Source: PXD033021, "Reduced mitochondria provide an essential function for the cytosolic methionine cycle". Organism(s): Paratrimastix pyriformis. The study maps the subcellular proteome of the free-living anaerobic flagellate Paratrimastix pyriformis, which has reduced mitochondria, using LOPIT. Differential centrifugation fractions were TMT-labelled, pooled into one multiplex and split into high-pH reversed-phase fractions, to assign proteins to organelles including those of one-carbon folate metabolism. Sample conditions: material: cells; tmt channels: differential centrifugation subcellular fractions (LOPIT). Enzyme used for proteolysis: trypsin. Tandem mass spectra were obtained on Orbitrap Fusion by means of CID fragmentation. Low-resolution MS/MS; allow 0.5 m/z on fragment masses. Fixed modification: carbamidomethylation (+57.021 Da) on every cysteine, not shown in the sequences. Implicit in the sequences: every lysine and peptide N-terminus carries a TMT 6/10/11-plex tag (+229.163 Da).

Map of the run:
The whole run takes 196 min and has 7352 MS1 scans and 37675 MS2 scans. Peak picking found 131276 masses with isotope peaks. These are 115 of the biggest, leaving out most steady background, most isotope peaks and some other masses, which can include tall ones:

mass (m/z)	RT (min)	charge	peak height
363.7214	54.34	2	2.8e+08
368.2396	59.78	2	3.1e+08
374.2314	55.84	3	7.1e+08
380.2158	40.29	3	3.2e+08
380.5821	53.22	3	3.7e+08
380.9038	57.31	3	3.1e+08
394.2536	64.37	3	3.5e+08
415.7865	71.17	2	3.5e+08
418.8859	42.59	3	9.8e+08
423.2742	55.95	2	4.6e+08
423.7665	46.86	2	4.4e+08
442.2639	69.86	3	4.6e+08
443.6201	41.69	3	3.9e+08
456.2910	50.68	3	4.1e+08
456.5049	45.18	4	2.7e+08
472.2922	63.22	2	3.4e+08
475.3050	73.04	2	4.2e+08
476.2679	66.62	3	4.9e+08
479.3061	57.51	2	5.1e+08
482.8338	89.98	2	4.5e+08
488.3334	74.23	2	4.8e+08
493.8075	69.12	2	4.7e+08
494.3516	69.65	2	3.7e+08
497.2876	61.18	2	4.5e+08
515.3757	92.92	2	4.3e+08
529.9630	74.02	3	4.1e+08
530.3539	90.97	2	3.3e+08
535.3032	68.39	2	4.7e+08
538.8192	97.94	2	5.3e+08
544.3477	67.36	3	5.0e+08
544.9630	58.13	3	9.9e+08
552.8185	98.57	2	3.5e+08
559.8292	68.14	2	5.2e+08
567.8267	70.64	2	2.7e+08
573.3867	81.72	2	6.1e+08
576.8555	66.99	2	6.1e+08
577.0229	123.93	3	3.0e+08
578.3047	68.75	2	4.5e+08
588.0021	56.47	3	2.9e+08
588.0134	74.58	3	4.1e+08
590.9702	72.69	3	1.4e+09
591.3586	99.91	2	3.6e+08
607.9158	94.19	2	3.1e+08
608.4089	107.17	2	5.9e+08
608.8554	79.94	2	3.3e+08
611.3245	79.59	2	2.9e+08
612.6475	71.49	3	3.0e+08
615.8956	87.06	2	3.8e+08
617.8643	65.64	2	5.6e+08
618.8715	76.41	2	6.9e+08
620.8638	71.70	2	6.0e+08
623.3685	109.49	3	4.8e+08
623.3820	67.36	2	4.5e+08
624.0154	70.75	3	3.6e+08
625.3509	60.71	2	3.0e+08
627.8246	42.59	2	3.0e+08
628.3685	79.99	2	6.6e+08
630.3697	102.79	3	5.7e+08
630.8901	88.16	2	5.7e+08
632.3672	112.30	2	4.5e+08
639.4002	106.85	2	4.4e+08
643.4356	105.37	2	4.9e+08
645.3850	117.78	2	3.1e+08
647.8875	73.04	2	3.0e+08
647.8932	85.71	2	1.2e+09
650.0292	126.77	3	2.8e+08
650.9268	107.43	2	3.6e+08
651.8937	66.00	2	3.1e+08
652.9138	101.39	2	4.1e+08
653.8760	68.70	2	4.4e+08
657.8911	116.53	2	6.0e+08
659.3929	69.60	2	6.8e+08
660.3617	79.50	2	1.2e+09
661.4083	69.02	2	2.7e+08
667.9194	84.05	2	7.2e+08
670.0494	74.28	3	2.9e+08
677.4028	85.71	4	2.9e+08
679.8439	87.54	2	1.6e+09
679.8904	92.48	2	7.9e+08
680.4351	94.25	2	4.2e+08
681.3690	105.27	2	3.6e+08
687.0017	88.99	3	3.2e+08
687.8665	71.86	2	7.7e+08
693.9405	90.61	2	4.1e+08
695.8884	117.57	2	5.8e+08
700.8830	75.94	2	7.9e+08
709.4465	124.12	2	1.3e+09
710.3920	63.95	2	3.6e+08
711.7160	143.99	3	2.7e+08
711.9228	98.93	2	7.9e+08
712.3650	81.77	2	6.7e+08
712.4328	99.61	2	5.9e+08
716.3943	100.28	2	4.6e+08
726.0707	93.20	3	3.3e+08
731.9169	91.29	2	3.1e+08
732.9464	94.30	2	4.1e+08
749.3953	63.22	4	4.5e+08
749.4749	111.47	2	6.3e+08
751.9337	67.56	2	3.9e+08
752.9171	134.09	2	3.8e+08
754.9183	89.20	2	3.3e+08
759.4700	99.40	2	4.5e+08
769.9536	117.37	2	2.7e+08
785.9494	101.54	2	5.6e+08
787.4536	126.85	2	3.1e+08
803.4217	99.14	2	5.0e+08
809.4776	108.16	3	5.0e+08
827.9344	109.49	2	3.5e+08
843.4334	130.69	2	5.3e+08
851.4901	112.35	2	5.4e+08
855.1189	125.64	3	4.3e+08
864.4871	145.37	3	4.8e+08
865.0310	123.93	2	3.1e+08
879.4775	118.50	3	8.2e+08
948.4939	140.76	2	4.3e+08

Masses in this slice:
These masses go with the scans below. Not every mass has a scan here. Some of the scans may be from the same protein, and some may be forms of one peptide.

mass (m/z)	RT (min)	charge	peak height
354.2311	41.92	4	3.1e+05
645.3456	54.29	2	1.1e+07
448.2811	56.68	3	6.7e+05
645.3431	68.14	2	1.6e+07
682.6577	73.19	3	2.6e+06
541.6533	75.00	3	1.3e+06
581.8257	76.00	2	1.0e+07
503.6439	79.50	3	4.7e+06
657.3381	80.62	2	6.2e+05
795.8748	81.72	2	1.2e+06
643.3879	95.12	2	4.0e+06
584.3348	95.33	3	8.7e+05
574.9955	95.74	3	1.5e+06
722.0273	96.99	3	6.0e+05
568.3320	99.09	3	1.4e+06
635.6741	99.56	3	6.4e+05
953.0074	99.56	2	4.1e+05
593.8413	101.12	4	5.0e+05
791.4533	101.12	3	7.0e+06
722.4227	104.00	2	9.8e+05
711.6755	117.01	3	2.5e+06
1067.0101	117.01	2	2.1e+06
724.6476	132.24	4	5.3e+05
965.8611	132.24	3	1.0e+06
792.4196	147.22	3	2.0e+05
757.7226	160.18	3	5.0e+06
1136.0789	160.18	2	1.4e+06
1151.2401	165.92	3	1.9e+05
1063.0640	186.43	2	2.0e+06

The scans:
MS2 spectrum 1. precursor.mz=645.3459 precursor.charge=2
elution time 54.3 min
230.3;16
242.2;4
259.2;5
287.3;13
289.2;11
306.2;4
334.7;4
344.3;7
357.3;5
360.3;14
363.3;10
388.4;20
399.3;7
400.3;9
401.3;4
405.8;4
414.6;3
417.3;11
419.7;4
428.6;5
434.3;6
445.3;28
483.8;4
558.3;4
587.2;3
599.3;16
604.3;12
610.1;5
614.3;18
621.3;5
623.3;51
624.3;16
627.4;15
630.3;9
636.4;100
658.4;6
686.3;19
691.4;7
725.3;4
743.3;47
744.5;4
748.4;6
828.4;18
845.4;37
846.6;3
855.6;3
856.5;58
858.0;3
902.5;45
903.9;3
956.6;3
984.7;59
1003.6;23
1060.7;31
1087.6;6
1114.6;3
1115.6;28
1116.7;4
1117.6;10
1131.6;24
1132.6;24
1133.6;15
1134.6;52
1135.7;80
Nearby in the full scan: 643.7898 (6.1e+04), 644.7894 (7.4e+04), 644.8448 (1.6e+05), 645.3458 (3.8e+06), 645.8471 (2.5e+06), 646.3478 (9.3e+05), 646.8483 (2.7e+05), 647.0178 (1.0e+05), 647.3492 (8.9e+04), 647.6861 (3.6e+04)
Peak assignments: a1 259.2, b1 287.3, y2-NH3 289.2, y2 306.2, a2 360.3, b2 388.4, a3 417.3, y3 434.3, b3 445.3, y5-NH3 587.2, b5 599.3, y5 604.3, precursor-H2O++ 636.4, a6 658.4, b6 686.3, y6 691.4, b7-H2O 725.3, b7 743.3, y7 748.4, y8-NH3 or a8 828.4, y8 845.4, y8 isotope 846.6, b8 856.5, y9 902.5, a9 956.6, b9 984.7, y10 1003.6, a10 1087.6, b10 1115.6, b10 isotope 1116.7
Best candidate: GTGPGSGIQMR, 99%
Protein: RING-type domain-containing protein (PAPYR_2627, A0ABQ8UUW8)

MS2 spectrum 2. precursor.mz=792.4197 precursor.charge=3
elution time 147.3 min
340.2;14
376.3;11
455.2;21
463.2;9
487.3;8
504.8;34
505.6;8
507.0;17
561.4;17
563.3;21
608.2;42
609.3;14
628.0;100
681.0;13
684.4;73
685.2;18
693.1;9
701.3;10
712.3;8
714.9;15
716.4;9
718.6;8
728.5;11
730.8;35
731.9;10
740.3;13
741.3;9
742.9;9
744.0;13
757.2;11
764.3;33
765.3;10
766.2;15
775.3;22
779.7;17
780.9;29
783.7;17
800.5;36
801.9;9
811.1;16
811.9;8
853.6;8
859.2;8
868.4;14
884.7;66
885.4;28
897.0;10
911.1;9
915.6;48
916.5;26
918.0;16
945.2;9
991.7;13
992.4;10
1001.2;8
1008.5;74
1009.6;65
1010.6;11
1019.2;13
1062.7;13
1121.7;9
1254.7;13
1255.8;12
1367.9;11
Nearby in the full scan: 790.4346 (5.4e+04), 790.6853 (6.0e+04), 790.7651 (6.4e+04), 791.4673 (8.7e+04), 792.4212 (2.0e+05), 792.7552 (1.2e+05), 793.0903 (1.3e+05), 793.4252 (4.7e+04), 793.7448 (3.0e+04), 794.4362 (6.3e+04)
Peak assignments: y3 340.2, y9++ 504.8, y10++ 561.4, y6 608.2, y6 isotope 609.3, b10++ 628.0, b11++ 684.4, y13++ 730.8, y7 764.3, y7 isotope 765.3, b6 800.5, b14++ 884.7, b7 915.6, b7 isotope 916.5, y9 1008.5, y10 1121.7, b10 1254.7, b10 isotope 1255.8, b11 1367.9
Best candidate: ELASAVDPIEIPFRPGNSSF, 99%
Protein: RING-type domain-containing protein (PAPYR_2627, A0ABQ8UUW8)

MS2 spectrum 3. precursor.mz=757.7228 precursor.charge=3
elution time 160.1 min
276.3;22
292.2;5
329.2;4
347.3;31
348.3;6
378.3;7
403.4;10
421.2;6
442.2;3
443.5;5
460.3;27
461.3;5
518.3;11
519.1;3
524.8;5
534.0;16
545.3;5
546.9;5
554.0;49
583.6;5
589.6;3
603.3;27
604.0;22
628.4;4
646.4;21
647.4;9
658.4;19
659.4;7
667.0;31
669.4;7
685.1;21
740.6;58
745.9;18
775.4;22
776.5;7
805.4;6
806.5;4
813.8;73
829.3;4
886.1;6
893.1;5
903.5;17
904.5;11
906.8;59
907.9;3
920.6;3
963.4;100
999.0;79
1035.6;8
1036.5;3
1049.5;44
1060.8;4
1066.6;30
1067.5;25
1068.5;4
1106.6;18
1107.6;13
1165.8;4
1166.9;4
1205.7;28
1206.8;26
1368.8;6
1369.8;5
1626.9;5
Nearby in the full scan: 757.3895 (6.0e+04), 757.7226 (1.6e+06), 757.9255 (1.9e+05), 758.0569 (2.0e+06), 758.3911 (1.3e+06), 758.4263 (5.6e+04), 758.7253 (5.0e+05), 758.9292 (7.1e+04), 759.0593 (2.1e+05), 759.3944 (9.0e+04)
Peak assignments: y2 276.3, y3-H2O 329.2, y3 347.3, b5++ 403.4, y4-H2O 442.2, y4 460.3, y4 isotope 461.3, b7++ 518.3, y8-H2O++ 524.8, y8++ 534.0, b3 545.3, b8++ 554.0, y9++ 583.6, b9++ 603.3, y5-H2O 628.4, y5 646.4, y5 isotope 647.4, b4 658.4, b4 isotope 659.4, b10++ 685.1, y6 775.4, y6 isotope 776.5, b5 805.4, b5 isotope 806.5, b12++ 813.8, y7 903.5, y7 isotope 904.5, b13++ 906.8, b14++ 963.4, b7 1035.6, b7 isotope 1036.5, b16++ 1049.5, y8 1066.6, y8 isotope 1067.5, b8 1106.6, b8 isotope 1107.6, b9 1205.7, b9 isotope 1206.8, b10 1368.8, b10 isotope 1369.8
Best candidate: SDLLFDDAVYQEWLATR, 99%
Protein: RING-type domain-containing protein (PAPYR_2627, A0ABQ8UUW8)

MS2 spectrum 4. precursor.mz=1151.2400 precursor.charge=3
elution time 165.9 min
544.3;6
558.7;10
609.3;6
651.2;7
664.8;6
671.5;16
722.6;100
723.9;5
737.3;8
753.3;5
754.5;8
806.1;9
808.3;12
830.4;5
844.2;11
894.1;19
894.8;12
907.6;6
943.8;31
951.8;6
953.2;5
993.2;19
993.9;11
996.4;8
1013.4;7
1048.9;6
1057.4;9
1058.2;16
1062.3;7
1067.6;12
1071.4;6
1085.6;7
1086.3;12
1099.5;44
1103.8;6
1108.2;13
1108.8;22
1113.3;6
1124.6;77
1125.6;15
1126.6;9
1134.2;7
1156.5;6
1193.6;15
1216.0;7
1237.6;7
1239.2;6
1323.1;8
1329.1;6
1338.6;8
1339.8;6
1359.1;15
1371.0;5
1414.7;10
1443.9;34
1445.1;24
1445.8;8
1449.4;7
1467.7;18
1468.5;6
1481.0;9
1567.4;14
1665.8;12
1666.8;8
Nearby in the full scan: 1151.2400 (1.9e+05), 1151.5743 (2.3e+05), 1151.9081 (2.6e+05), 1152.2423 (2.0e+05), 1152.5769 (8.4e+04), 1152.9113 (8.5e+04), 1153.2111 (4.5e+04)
Peak assignments: b4 671.5, b11++ 722.6, y6 737.3, y7 808.3, b14++ 894.1, y8 907.6, b15++ 943.8, b16++ 993.2, y9 1067.6, b18-H2O++ or b8-NH3 1099.5, b18++ 1108.2, y10 1124.6, y10 isotope 1125.6, b20++ 1193.6, y11 1237.6, b22++ 1323.1, y12 1338.6, y12 isotope 1339.8, b11 1443.9, b11 isotope 1445.1, y13 1467.7, y15 1665.8, y15 isotope 1666.8
Best candidate: IRGDQTSEVIDPFVVVETIGCVAEDCASR, 99%
Protein: Phosphoinositide phospholipase C (PAPYR_2816, A0ABQ8UP53)

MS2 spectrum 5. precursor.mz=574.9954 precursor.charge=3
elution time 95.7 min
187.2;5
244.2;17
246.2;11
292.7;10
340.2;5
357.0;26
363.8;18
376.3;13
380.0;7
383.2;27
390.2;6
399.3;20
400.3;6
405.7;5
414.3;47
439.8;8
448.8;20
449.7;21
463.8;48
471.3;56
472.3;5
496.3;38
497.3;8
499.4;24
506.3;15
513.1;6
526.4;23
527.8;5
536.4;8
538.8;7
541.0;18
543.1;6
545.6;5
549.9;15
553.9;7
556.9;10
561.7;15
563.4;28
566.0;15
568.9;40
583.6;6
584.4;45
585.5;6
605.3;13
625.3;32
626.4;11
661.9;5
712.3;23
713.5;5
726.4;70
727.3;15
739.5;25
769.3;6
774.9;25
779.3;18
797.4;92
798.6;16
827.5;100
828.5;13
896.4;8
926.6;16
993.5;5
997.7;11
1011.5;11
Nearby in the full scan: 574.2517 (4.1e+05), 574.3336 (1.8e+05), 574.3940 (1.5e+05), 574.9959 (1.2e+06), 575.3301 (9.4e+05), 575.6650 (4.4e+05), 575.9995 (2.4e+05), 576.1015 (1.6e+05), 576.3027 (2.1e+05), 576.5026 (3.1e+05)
Peak assignments: y2 246.2, y6++ 363.8, y3 383.2, y7-H2O++ 390.2, y7++ 399.3, b6++ 414.3, y8-H2O++ 439.8, y8++ 448.8, b7++ 463.8, b3 471.3, b3 isotope 472.3, y4 496.3, y4 isotope 497.3, b8++ 499.4, y9++ 506.3, b9-H2O++ 541.0, b9++ 549.9, precursor-H2O+++ 568.9, b4 584.4, b4 isotope 585.5, b10-H2O++ 605.3, y5 625.3, y5 isotope 626.4, b11-H2O++ 661.9, b5 712.3, y6 726.4, y6 isotope 727.3, b12++ 739.5, b13++ 774.9, y7 797.4, y7 isotope 798.6, b6 827.5, b6 isotope 828.5, y8 896.4, b7 926.6, y9-H2O 993.5, b8 997.7, y9 1011.5
Best candidate: GLALQDVATEIHAR, 99%
Protein: Replication factor C subunit 5 (PAPYR_3761, A0ABQ8ULH6)

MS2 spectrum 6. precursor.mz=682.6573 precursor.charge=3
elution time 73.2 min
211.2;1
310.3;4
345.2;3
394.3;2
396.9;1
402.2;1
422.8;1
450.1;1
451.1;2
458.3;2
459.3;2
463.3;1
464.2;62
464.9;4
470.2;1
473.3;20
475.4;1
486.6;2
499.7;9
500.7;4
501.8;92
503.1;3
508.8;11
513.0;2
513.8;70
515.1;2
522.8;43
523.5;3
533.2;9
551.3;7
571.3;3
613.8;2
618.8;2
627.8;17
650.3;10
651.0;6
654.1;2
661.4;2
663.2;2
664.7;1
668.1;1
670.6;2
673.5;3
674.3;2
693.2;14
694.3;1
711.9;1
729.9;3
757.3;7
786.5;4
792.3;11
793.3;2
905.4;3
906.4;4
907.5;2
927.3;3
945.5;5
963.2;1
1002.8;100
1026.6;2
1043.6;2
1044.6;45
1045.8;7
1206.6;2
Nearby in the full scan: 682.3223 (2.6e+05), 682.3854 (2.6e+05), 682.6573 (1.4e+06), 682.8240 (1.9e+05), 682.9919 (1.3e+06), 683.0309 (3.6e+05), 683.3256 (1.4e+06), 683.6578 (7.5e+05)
Peak assignments: b6++ 473.3, y8++ 501.8, b7-H2O++ 513.8, b7++ 522.8, y4 533.2, y9++ 551.3, b8++ 571.3, b9++ 627.8, y5 693.2, y5 isotope 694.3, b11++ 757.3, y6 792.3, y6 isotope 793.3, y7 905.4, b6 945.5, y8 1002.8, b7-H2O 1026.6, b7 1044.6
Best candidate: HEMCGTVPIVCPTCR, 99%
Protein: RING-type domain-containing protein (PAPYR_2627, A0ABQ8UUW8)

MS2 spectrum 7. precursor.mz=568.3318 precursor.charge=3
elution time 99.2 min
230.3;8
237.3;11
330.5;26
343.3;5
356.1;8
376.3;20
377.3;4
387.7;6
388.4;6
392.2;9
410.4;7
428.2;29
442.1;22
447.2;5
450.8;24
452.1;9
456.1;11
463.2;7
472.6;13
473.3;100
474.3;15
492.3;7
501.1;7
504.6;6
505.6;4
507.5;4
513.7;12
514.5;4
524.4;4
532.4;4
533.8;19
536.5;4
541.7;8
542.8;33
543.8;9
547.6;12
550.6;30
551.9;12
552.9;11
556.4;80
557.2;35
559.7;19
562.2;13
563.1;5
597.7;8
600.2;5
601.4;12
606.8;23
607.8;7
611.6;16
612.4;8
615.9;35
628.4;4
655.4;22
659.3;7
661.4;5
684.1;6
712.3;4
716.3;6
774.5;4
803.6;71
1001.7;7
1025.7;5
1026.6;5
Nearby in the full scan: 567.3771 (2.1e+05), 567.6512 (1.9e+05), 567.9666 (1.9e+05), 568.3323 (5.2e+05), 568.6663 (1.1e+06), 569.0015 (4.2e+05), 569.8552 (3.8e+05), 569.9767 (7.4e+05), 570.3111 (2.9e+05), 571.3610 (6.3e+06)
Peak assignments: y2++ 237.3, y1 376.3, y1 isotope 377.3, y6++ or b6++ 450.8, y2 473.3, b7-H2O++ 492.3, y7++ 507.5, b8-H2O++ 542.8, b8++ 551.9, y3 601.4, b10-H2O++ 655.4, y5 803.6, b7 1001.7
Best candidate: MLESLPTTQPK, 99%
Protein: Mitogen-activated protein kinase (PAPYR_8005, A0ABQ8UBN5)

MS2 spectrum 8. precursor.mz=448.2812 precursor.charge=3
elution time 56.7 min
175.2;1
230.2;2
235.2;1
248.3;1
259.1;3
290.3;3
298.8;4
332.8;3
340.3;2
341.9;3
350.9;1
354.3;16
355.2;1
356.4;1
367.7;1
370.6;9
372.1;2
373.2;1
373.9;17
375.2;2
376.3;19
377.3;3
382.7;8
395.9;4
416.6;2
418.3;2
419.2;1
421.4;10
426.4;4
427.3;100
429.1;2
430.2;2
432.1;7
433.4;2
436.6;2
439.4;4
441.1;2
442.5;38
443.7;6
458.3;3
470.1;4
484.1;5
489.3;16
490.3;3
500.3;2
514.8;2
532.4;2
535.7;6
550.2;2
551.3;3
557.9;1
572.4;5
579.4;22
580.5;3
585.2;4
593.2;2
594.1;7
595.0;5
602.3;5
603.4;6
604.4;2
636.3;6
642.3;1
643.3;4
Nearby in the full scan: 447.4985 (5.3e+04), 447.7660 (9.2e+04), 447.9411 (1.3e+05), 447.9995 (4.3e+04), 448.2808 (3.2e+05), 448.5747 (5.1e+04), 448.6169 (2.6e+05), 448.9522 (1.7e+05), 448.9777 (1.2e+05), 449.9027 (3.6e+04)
Peak assignments: b4++ 354.3, y1 376.3, y1 isotope 377.3, b5++ 427.3, y2 489.3, y2 isotope 490.3, b3 579.4, b3 isotope 580.5, y3 636.3
Best candidate: VLHQM(+15.99)LK, 95%
Protein: RING-type domain-containing protein (PAPYR_2627, A0ABQ8UUW8)

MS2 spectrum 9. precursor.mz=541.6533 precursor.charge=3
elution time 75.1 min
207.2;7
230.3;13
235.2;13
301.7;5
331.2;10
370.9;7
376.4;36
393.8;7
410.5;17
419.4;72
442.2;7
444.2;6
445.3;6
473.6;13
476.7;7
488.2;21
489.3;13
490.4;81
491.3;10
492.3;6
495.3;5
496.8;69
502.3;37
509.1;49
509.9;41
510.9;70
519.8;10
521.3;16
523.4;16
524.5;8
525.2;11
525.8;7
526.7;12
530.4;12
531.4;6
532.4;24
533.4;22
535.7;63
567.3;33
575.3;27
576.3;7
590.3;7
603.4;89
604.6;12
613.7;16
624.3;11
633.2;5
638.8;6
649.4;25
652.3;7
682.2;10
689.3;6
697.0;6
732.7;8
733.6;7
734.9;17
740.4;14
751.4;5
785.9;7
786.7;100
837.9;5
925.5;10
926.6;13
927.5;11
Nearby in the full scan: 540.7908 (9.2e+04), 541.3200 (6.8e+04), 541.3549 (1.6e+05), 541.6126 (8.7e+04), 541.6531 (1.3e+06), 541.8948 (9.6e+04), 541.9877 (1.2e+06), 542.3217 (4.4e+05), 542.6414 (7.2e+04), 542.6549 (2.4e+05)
Peak assignments: b1 331.2, y4++ 370.9, y1 376.4, b5++ 393.8, y5++ 419.4, b6++ 442.2, b2 444.2, y2 490.4, y2 isotope 491.3, b7++ 510.9, y7++ 525.2, precursor-H2O+++ 535.7, b8++ 567.3, b3 575.3, b3 isotope 576.3, y8++ 590.3, y3 603.4, b9++ 624.3, y4 740.4
Best candidate: TIMPNPHLNK, 99%
Protein: RING-type domain-containing protein (PAPYR_2627, A0ABQ8UUW8)

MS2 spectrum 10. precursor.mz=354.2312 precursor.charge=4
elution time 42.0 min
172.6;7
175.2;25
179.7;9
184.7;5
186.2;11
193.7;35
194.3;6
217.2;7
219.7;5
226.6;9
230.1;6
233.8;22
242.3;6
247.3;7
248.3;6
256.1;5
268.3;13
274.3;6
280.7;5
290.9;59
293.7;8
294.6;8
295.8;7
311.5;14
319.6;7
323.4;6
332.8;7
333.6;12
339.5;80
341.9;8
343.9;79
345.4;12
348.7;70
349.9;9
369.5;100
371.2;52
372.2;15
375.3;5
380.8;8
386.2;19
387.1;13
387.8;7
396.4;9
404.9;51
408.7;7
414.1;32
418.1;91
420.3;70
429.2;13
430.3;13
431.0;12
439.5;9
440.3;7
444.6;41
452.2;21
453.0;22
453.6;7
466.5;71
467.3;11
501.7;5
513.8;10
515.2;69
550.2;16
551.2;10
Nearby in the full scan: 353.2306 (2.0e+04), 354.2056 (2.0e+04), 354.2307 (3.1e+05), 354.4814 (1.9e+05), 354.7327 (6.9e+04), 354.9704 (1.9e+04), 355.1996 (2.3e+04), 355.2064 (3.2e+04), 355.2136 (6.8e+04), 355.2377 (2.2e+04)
Peak assignments: y1 175.2, y3++ 186.2, b1++ 193.7, y2 274.3, b3++ 290.9, b4++ 339.5, y9+++ 343.9, b7+++ 348.7, y6++ 369.5, y3 371.2, y3 isotope 372.2, b1 386.2, b5++ 387.8, b9+++ 414.1, y7++ 418.1, b6++ 444.6, y8++ 466.5, y9++ 515.2
Best candidate: RPPPPLRPVR, 99%
Protein: RING-type domain-containing protein (PAPYR_2627, A0ABQ8UUW8)

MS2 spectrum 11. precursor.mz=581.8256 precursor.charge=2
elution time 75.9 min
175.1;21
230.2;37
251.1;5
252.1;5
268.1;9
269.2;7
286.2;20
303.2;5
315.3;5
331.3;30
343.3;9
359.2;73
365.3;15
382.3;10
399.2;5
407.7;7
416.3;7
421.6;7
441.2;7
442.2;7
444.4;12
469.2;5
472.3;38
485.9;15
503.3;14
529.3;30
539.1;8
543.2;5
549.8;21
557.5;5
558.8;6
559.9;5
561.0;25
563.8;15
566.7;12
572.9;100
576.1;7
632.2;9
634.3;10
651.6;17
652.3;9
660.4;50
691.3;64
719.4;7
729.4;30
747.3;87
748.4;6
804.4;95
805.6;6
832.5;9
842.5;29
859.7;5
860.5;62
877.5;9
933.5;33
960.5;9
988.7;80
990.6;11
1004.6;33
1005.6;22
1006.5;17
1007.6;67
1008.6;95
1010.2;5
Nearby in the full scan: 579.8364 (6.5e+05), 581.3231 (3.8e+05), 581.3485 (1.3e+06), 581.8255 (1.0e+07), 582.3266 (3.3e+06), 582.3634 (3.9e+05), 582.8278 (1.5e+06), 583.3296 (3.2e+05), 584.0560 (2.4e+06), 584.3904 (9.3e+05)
Peak assignments: y1 175.1, y2-NH3 286.2, y2 303.2, a1 331.3, b1 359.2, y3-NH3 399.2, y3 416.3, a2 444.4, b2 472.3, y4 503.3, b3 529.3, precursor-H2O++ 572.9, y5 634.3, b4 660.4, y6 691.3, a5 719.4, b5-H2O 729.4, b5 747.3, b5 isotope 748.4, y7 804.4, y7 isotope 805.6, a6 832.5, b6-H2O 842.5, b6 860.5, a7 960.5, b7 988.7
Best candidate: ELGMSLQR, 99%
Protein: RING-type domain-containing protein (PAPYR_2627, A0ABQ8UUW8)

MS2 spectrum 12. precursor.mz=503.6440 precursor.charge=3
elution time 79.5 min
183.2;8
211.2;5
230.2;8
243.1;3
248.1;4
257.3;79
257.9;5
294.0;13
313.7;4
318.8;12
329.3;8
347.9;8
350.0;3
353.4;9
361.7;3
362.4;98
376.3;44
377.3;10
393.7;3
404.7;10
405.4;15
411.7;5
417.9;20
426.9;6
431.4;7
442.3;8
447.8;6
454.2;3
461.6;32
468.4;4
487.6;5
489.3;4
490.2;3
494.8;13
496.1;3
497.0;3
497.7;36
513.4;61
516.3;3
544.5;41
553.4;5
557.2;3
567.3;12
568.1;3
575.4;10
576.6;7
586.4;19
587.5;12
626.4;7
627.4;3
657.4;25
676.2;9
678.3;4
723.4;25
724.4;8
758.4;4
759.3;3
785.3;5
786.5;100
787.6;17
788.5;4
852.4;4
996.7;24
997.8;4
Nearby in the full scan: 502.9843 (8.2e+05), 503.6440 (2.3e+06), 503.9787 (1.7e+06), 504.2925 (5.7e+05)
Peak assignments: y2++ 257.3, y3++ 313.7, b4++ 329.3, y4++ 362.4, y1 376.3, y1 isotope 377.3, y5-H2O++ 417.9, y5++ 426.9, b2 431.4, b6++ 442.3, precursor-H2O+++ 497.7, y2 513.4, a3 516.3, b3 544.5, b8++ 567.3, b4 657.4, y4 723.4, y4 isotope 724.4, b5 786.5, b5 isotope 787.6, b7 996.7, b7 isotope 997.8
Best candidate: SNILEPIHK, 99%
Protein: Mitogen-activated protein kinase (PAPYR_8005, A0ABQ8UBN5)

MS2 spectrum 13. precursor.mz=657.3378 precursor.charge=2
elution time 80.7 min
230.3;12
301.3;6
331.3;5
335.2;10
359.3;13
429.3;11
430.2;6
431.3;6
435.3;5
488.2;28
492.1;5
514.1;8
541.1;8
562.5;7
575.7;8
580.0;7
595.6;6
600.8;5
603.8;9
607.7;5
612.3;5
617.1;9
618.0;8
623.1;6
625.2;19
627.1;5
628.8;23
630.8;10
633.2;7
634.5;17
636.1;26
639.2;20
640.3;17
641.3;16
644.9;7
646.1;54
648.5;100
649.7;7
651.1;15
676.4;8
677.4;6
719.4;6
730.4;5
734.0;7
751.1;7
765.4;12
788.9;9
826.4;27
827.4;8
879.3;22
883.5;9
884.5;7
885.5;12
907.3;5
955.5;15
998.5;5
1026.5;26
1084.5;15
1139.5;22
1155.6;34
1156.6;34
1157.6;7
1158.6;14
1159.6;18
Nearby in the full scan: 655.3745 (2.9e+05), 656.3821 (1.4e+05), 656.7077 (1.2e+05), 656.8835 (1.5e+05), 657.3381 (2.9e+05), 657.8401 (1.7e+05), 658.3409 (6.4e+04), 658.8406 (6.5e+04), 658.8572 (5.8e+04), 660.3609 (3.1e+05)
Peak assignments: a1 331.3, b1 359.3, y3 435.3, b2 488.2, b3-H2O 633.2, precursor-H2O++ 648.5, b4 765.4, y6 826.4, y6 isotope 827.4, b5 879.3, y7 955.5, a6 998.5, b6 1026.5, b7 1139.5
Best candidate: EEYNNFLR, 90%
Protein: Phosphoinositide phospholipase C (PAPYR_2816, A0ABQ8UP53)

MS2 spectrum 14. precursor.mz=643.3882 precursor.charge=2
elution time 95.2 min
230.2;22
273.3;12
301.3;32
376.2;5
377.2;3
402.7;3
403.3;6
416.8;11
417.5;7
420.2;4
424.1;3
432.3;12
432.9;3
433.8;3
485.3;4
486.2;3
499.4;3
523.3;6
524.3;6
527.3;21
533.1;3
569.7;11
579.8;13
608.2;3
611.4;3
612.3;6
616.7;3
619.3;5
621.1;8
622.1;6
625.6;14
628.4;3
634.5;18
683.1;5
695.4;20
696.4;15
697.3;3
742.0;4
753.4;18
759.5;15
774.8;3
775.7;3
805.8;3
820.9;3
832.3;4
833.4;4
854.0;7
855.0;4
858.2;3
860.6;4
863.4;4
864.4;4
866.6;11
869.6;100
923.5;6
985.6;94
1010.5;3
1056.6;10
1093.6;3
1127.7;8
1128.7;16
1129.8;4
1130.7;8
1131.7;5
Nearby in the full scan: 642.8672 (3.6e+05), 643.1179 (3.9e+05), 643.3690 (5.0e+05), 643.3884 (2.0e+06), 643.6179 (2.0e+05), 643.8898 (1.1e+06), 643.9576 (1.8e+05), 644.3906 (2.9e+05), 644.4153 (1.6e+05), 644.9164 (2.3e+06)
Peak assignments: a1 273.3, b1 301.3, y4-NH3 403.3, y4 420.2, a3 499.4, b3 527.3, a4 612.3, y6-H2O 628.4, precursor-H2O++ 634.5, b5 753.4, y7 759.5, b6 866.6, b7 923.5, y9 985.6, b8 1010.5, b9-H2O 1093.6
Best candidate: APEILLGSTR, 99%
Protein: Mitogen-activated protein kinase (PAPYR_8005, A0ABQ8UBN5)

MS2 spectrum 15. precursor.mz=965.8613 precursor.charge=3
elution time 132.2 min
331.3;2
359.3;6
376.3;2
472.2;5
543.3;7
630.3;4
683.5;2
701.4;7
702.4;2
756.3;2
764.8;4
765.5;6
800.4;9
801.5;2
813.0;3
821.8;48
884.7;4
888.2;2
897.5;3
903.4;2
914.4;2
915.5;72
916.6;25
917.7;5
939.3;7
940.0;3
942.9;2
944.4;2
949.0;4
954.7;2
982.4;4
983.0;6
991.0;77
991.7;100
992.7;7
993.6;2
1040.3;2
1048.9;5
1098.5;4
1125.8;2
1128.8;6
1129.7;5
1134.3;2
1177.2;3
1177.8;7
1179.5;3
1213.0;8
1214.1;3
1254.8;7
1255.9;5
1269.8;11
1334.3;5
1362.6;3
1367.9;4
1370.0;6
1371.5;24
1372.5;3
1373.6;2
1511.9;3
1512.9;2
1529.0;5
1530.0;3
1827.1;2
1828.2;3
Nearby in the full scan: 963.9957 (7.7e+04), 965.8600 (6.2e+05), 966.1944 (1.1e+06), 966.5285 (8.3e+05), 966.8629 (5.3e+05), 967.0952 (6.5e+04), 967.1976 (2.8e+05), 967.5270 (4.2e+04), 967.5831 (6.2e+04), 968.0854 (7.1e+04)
Against scan 2, this peptide measures about 520.32 Da heavier. Shared peaks include that scan's b6, b7, b10, b11 and b14++. Moved by the same mass, divided by the ion's charge: that scan's y6 to 1128.8 (y8 here), y9 to 1529.0 (y11 here), y10++ to 821.8 (y12++ here), y13++ to 991.0 (y15++ here).
Peak assignments: a1 331.3, y1 376.3, b2 472.2, b3 543.3, b4 630.3, b5-H2O 683.5, b5 701.4, b5 isotope 702.4, b6 800.4, b6 isotope 801.5, y12++ 821.8, b14++ 884.7, b7-H2O 897.5, b7 915.5, b7 isotope 916.6, y15++ 991.0, y16++ 1048.9, b9 1125.8, y8 1128.8, y8 isotope 1129.7, y19++ 1177.2, b10 1254.8, b10 isotope 1255.9, b11 1367.9, y11 1529.0, y11 isotope 1530.0
Best candidate: ELASAVDPIEIPFRPGNSSFYK, 99%
Protein: RING-type domain-containing protein (PAPYR_2627, A0ABQ8UUW8)

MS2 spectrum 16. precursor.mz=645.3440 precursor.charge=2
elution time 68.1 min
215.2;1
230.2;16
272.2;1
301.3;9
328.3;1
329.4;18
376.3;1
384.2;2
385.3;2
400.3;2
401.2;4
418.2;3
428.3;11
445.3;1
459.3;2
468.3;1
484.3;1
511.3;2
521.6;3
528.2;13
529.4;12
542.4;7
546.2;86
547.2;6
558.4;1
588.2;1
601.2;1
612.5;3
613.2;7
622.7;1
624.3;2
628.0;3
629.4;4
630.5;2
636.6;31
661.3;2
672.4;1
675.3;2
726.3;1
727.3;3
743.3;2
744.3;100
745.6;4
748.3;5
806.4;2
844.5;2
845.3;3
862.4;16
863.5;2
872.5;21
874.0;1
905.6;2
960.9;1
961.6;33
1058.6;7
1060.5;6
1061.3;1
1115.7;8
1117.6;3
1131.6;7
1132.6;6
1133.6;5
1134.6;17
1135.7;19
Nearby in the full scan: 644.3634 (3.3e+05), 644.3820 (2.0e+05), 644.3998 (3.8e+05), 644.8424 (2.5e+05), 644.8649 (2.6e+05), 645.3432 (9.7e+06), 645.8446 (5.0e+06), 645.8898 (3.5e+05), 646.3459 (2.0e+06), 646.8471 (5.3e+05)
Peak assignments: a1 301.3, b1 329.4, y3-NH3 401.2, y3 418.2, b2 428.3, y4-H2O 528.2, b3 542.4, y4 546.2, y4 isotope 547.2, b4-NH3 612.5, b4 629.4, b4 isotope 630.5, precursor-H2O++ 636.6, y5 661.3, b5-NH3 727.3, b5 744.3, y6 748.3, y7-NH3 845.3, y7 862.4, y7 isotope 863.5, b6 872.5, y8 961.6, b7 1058.6, b8 1115.7
Best candidate: VVNSDQWGR, 99%
Protein: RING-type domain-containing protein (PAPYR_2627, A0ABQ8UUW8)

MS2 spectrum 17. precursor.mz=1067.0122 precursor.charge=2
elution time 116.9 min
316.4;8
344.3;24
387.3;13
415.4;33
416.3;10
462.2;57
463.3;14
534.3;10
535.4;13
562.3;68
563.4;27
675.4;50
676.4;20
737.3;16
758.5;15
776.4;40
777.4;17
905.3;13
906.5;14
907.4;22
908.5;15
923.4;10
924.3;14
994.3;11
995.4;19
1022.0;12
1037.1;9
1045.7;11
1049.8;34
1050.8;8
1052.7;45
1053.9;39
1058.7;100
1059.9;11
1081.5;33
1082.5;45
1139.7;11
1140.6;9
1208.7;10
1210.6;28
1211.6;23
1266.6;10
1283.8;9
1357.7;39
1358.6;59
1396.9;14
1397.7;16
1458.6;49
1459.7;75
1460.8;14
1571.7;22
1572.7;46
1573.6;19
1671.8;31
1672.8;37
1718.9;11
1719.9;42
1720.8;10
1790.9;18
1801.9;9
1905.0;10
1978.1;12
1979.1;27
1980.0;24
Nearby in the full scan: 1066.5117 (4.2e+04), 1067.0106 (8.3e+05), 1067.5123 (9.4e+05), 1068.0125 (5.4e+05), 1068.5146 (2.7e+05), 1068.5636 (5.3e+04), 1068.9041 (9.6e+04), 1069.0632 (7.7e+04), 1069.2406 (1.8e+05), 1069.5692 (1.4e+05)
Peak assignments: a1 316.4, b1 344.3, a2 387.3, b2 415.4, b2 isotope 416.3, y4 462.2, y4 isotope 463.3, a3 534.3, b3 562.3, b3 isotope 563.4, b4 675.4, b4 isotope 676.4, y6 737.3, b5-H2O 758.5, b5 776.4, b5 isotope 777.4, b6-H2O 905.3, b6-NH3 906.5, y8 907.4, y8 isotope 908.5, b6 923.4, y9 994.3, b7 1052.7, y10 1081.5, b8 1139.7, b8 isotope 1140.6, b9-H2O 1208.7, y11 1210.6, y11 isotope 1211.6, b10-NH3 1266.6, b10 1283.8, y12 1357.7, b11 1396.9, y13 1458.6, y14 1571.7, b13 1671.8, b13 isotope 1672.8, y15 1718.9
Best candidate: NAFLTFESSGICDEASR, 99%
Protein: RING-type domain-containing protein (PAPYR_2627, A0ABQ8UUW8)

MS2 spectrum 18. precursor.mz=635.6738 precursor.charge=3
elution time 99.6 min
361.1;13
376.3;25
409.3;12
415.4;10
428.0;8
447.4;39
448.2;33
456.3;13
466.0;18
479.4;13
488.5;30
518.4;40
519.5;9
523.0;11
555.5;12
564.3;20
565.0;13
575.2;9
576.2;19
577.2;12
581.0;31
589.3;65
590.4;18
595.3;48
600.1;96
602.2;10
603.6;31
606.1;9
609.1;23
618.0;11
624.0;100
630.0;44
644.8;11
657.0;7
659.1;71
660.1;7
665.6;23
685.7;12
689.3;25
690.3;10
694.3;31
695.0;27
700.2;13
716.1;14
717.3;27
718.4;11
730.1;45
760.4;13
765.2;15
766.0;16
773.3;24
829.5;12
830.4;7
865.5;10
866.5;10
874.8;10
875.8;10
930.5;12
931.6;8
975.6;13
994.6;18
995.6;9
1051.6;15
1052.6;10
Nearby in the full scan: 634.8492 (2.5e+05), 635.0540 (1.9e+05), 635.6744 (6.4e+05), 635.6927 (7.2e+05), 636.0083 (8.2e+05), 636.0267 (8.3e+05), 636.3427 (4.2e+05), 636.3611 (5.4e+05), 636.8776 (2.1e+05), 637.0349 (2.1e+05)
Peak assignments: y3 361.1, b7++ 523.0, y5 576.2, a3 589.3, y11++ 595.3, b9++ 609.1, precursor-H2O+++ 630.0, y12++ 644.8, b10++ 665.6, y6 689.3, y6 isotope 690.3, y7 760.4, b5 829.5, b5 isotope 830.4
Best candidate: CLNVLQSTALQSGER, 99%
Protein: Replication factor C subunit 5 (PAPYR_3761, A0ABQ8ULH6)

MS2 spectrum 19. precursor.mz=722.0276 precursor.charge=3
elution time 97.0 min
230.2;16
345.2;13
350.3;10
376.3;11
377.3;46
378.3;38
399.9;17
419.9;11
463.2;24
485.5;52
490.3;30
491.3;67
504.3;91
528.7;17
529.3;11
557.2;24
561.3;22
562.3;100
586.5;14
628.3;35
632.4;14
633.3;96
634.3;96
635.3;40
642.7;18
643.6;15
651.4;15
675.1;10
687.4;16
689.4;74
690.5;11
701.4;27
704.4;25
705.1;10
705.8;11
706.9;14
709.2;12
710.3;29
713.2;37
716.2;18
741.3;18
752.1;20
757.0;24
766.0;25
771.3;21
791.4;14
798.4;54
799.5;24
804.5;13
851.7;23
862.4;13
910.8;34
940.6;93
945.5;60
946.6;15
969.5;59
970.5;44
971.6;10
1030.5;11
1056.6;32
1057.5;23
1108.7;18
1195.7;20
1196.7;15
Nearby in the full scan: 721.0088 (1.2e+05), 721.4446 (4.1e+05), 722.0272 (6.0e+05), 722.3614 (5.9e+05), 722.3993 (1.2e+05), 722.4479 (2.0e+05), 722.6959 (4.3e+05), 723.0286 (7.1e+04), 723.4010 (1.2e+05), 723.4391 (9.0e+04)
Peak assignments: b1 345.2, y8++ 485.5, y9++ 528.7, b3 557.2, b4 628.3, y5 634.3, y5 isotope 635.3, precursor-H2O+++ 716.2, b5 741.3, b12-H2O++ 757.0, b12++ 766.0, y6 771.3, b6 798.4, b6 isotope 799.5, y14++ 804.5, y15++ or b14-H2O++ 862.4, y16++ 910.8, y8 969.5, y8 isotope 970.5, y9 1056.6, y9 isotope 1057.5, b9 1195.7, b9 isotope 1196.7
Best candidate: DPDAIGFYSPTHPNFTR, 99%
Protein: RING-type domain-containing protein (PAPYR_2627, A0ABQ8UUW8)

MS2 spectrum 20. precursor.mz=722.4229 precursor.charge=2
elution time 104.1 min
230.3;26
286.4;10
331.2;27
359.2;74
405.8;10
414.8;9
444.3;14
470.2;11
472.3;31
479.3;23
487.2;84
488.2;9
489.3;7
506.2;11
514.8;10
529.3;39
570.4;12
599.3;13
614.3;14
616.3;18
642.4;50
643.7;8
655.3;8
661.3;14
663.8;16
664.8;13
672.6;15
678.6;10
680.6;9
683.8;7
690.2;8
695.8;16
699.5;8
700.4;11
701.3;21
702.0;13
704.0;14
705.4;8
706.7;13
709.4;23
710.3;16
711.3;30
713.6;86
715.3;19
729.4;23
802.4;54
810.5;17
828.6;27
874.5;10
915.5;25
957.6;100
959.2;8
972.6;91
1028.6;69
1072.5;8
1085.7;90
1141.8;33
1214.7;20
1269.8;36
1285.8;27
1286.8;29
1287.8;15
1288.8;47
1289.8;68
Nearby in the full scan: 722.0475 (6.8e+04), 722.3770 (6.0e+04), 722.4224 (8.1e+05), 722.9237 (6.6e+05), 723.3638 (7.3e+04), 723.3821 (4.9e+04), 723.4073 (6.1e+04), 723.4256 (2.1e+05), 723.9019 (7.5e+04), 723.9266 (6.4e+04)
Peak assignments: a1 331.2, b1 359.2, a2 444.3, y4-NH3 470.2, b2 472.3, y4 487.2, y4 isotope 488.2, b3 529.3, y5-NH3 599.3, a4 614.3, y5 616.3, b4 642.4, precursor-H2O++ 713.6, y6 715.3, b5 729.4, y7 802.4, b6-H2O 810.5, b6 828.6, y8 915.5, b7 957.6, y9 972.6, b8 1028.6, y10 1085.7, b9 1141.8, b10 1269.8
Best candidate: ELGLSVEALQR, 99%
Protein: RING-type domain-containing protein (PAPYR_2627, A0ABQ8UUW8)

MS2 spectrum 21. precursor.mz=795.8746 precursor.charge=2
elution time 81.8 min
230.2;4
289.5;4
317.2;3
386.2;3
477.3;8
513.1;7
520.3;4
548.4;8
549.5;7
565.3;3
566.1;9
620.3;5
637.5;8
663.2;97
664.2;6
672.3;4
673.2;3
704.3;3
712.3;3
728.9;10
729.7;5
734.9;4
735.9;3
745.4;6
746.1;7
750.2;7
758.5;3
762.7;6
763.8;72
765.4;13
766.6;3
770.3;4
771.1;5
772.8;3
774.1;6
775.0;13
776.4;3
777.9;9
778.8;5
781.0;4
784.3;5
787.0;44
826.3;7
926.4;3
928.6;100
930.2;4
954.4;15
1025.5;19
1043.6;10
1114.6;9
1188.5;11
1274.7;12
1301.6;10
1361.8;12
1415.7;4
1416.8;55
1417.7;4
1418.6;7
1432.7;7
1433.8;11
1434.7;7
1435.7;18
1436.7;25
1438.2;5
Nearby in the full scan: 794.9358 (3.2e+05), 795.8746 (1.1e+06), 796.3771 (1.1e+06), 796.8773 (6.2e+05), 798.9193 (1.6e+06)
Peak assignments: b1 317.2, y3-NH3 386.2, b2 477.3, a3 520.3, y4 566.1, y5-NH3 620.3, y5 637.5, b4 663.2, b4 isotope 664.2, y6 765.4, precursor-H2O++ 787.0, b5 826.3, a6 926.4, y7 928.6, b6 954.4, b7 1025.5, y8 1043.6, y9 1114.6, b8 1188.5, y10 1274.7, b9 1301.6, b10 1416.8, b10 isotope 1417.7
Best candidate: SCADYQAYLDR, 99%
Protein: RING-type domain-containing protein (PAPYR_2627, A0ABQ8UUW8)

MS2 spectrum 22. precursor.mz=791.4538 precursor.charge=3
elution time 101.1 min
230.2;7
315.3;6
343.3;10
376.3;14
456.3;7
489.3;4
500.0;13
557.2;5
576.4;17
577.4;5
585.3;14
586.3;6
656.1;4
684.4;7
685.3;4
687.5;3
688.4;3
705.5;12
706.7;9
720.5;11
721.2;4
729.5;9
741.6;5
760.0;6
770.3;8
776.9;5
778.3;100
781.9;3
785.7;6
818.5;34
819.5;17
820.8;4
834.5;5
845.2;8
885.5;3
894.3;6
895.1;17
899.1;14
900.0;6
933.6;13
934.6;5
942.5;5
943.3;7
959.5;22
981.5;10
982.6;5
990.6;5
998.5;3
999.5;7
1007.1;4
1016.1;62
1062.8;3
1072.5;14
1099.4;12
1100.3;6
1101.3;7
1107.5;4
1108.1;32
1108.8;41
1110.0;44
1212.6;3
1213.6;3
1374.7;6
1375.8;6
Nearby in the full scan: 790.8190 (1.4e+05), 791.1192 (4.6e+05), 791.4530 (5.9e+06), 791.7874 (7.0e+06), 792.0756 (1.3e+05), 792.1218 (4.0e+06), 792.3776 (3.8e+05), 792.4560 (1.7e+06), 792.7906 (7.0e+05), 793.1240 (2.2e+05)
Peak assignments: a1 315.3, b1 343.3, y1 376.3, b2 456.3, y2 489.3, b7++ 500.0, y3 576.4, y3 isotope 577.4, b3 585.3, b3 isotope 586.3, b10++ 656.1, b4 684.4, b4 isotope 685.3, y4-H2O 687.5, y4 705.5, b11++ 720.5, b12++ 778.3, y5 818.5, y5 isotope 819.5, b13++ 834.5, y14-H2O++ 885.5, b14++ 899.1, y6 933.6, y6 isotope 934.6, b15++ 942.5, y15++ 959.5, b7-NH3 981.5, b7-NH3 isotope 982.6, y10 1374.7, y10 isotope 1375.8
Best candidate: IIEVTGRPSQEDIESIK, 99%
Protein: Mitogen-activated protein kinase (PAPYR_8005, A0ABQ8UBN5)

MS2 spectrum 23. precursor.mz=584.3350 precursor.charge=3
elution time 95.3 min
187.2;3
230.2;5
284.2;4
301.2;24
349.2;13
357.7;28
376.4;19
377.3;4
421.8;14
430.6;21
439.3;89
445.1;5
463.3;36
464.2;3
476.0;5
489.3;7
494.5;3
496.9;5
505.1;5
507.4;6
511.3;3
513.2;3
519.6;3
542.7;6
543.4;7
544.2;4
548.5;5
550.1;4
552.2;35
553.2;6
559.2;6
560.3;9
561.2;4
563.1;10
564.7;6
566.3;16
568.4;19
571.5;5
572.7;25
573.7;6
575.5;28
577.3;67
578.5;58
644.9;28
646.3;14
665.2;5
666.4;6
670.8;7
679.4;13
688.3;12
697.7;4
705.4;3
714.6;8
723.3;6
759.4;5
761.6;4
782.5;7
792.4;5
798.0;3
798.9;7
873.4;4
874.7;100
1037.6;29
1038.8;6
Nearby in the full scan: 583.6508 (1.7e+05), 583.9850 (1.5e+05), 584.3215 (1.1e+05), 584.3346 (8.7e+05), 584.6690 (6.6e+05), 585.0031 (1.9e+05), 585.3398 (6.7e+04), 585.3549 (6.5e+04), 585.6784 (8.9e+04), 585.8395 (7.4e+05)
Peak assignments: a1 349.2, y4++ 357.7, y1 376.4, y5++ 439.3, y2 463.3, y2 isotope 464.2, y6++ 496.9, b7++ 519.6, y3-NH3 560.3, y3-NH3 isotope 561.2, b3 575.5, y3 577.3, b9++ 644.9, b4 646.3, y10++ or b10++ 688.3, y4 714.6, b5 759.4, b6 874.7, b7 1037.6, b7 isotope 1038.8
Best candidate: FVVALDYHNSK, 99%
Protein: RING-type domain-containing protein (PAPYR_2627, A0ABQ8UUW8)

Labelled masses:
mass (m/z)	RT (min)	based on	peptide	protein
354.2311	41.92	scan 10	RPPPPLRPVR	RING-type domain-containing protein (A0ABQ8UUW8)
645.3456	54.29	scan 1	GTGPGSGIQMR	RING-type domain-containing protein (A0ABQ8UUW8)
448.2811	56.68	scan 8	VLHQM(+15.99)LK	RING-type domain-containing protein (A0ABQ8UUW8)
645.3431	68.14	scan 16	VVNSDQWGR	RING-type domain-containing protein (A0ABQ8UUW8)
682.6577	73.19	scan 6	HEMCGTVPIVCPTCR	RING-type domain-containing protein (A0ABQ8UUW8)
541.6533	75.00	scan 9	TIMPNPHLNK	RING-type domain-containing protein (A0ABQ8UUW8)
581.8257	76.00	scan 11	ELGMSLQR	RING-type domain-containing protein (A0ABQ8UUW8)
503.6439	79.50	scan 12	SNILEPIHK	Mitogen-activated protein kinase (A0ABQ8UBN5)
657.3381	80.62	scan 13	EEYNNFLR	Phosphoinositide phospholipase C (A0ABQ8UP53)
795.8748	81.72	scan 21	SCADYQAYLDR	RING-type domain-containing protein (A0ABQ8UUW8)
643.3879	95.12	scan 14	APEILLGSTR	Mitogen-activated protein kinase (A0ABQ8UBN5)
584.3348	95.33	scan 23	FVVALDYHNSK	RING-type domain-containing protein (A0ABQ8UUW8)
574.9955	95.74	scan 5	GLALQDVATEIHAR	Replication factor C subunit 5 (A0ABQ8ULH6)
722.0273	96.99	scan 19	DPDAIGFYSPTHPNFTR	RING-type domain-containing protein (A0ABQ8UUW8)
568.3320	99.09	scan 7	MLESLPTTQPK	Mitogen-activated protein kinase (A0ABQ8UBN5)
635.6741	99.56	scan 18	CLNVLQSTALQSGER	Replication factor C subunit 5 (A0ABQ8ULH6)
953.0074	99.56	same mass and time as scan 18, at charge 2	CLNVLQSTALQSGER	Replication factor C subunit 5 (A0ABQ8ULH6)
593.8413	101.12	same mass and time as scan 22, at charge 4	IIEVTGRPSQEDIESIK	Mitogen-activated protein kinase (A0ABQ8UBN5)
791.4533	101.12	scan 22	IIEVTGRPSQEDIESIK	Mitogen-activated protein kinase (A0ABQ8UBN5)
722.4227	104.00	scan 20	ELGLSVEALQR	RING-type domain-containing protein (A0ABQ8UUW8)
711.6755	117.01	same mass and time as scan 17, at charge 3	NAFLTFESSGICDEASR	RING-type domain-containing protein (A0ABQ8UUW8)
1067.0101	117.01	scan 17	NAFLTFESSGICDEASR	RING-type domain-containing protein (A0ABQ8UUW8)
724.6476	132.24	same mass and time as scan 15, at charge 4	ELASAVDPIEIPFRPGNSSFYK	RING-type domain-containing protein (A0ABQ8UUW8)
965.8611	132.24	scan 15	ELASAVDPIEIPFRPGNSSFYK	RING-type domain-containing protein (A0ABQ8UUW8)
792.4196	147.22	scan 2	ELASAVDPIEIPFRPGNSSF	RING-type domain-containing protein (A0ABQ8UUW8)
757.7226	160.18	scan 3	SDLLFDDAVYQEWLATR	RING-type domain-containing protein (A0ABQ8UUW8)
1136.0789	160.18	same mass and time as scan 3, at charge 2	SDLLFDDAVYQEWLATR	RING-type domain-containing protein (A0ABQ8UUW8)
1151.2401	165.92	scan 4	IRGDQTSEVIDPFVVVETIGCVAEDCASR	Phosphoinositide phospholipase C (A0ABQ8UP53)
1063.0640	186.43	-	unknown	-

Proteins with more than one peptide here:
- Scans 1, 2, 3, 6, 8, 9, 10, 11, 15, 16, 17, 19, 20, 21 and 23: 15 peptides of RING-type domain-containing protein (PAPYR_2627, A0ABQ8UUW8). These scans cover residues 66-82, 343-359, 436-445, 535-541, 785-801, 828-838, 924-934, 1114-1121, 1127-1135, 1270-1291, 1452-1466, 1548-1558, 1637-1646 and 1964-1974 of its 2011 residues.
- Scans 4 and 13: 2 peptides of Phosphoinositide phospholipase C (PAPYR_2816, A0ABQ8UP53). These scans cover residues 244-251 and 691-719 of its 805 residues.
- Scans 5 and 18: 2 peptides of Replication factor C subunit 5 (PAPYR_3761, A0ABQ8ULH6). These scans cover residues 239-253 and 300-313 of its 375 residues.
- Scans 7, 12, 14 and 22: 4 peptides of Mitogen-activated protein kinase (PAPYR_8005, A0ABQ8UBN5). These scans cover residues 105-113, 185-194, 230-246 and 253-263 of its 550 residues.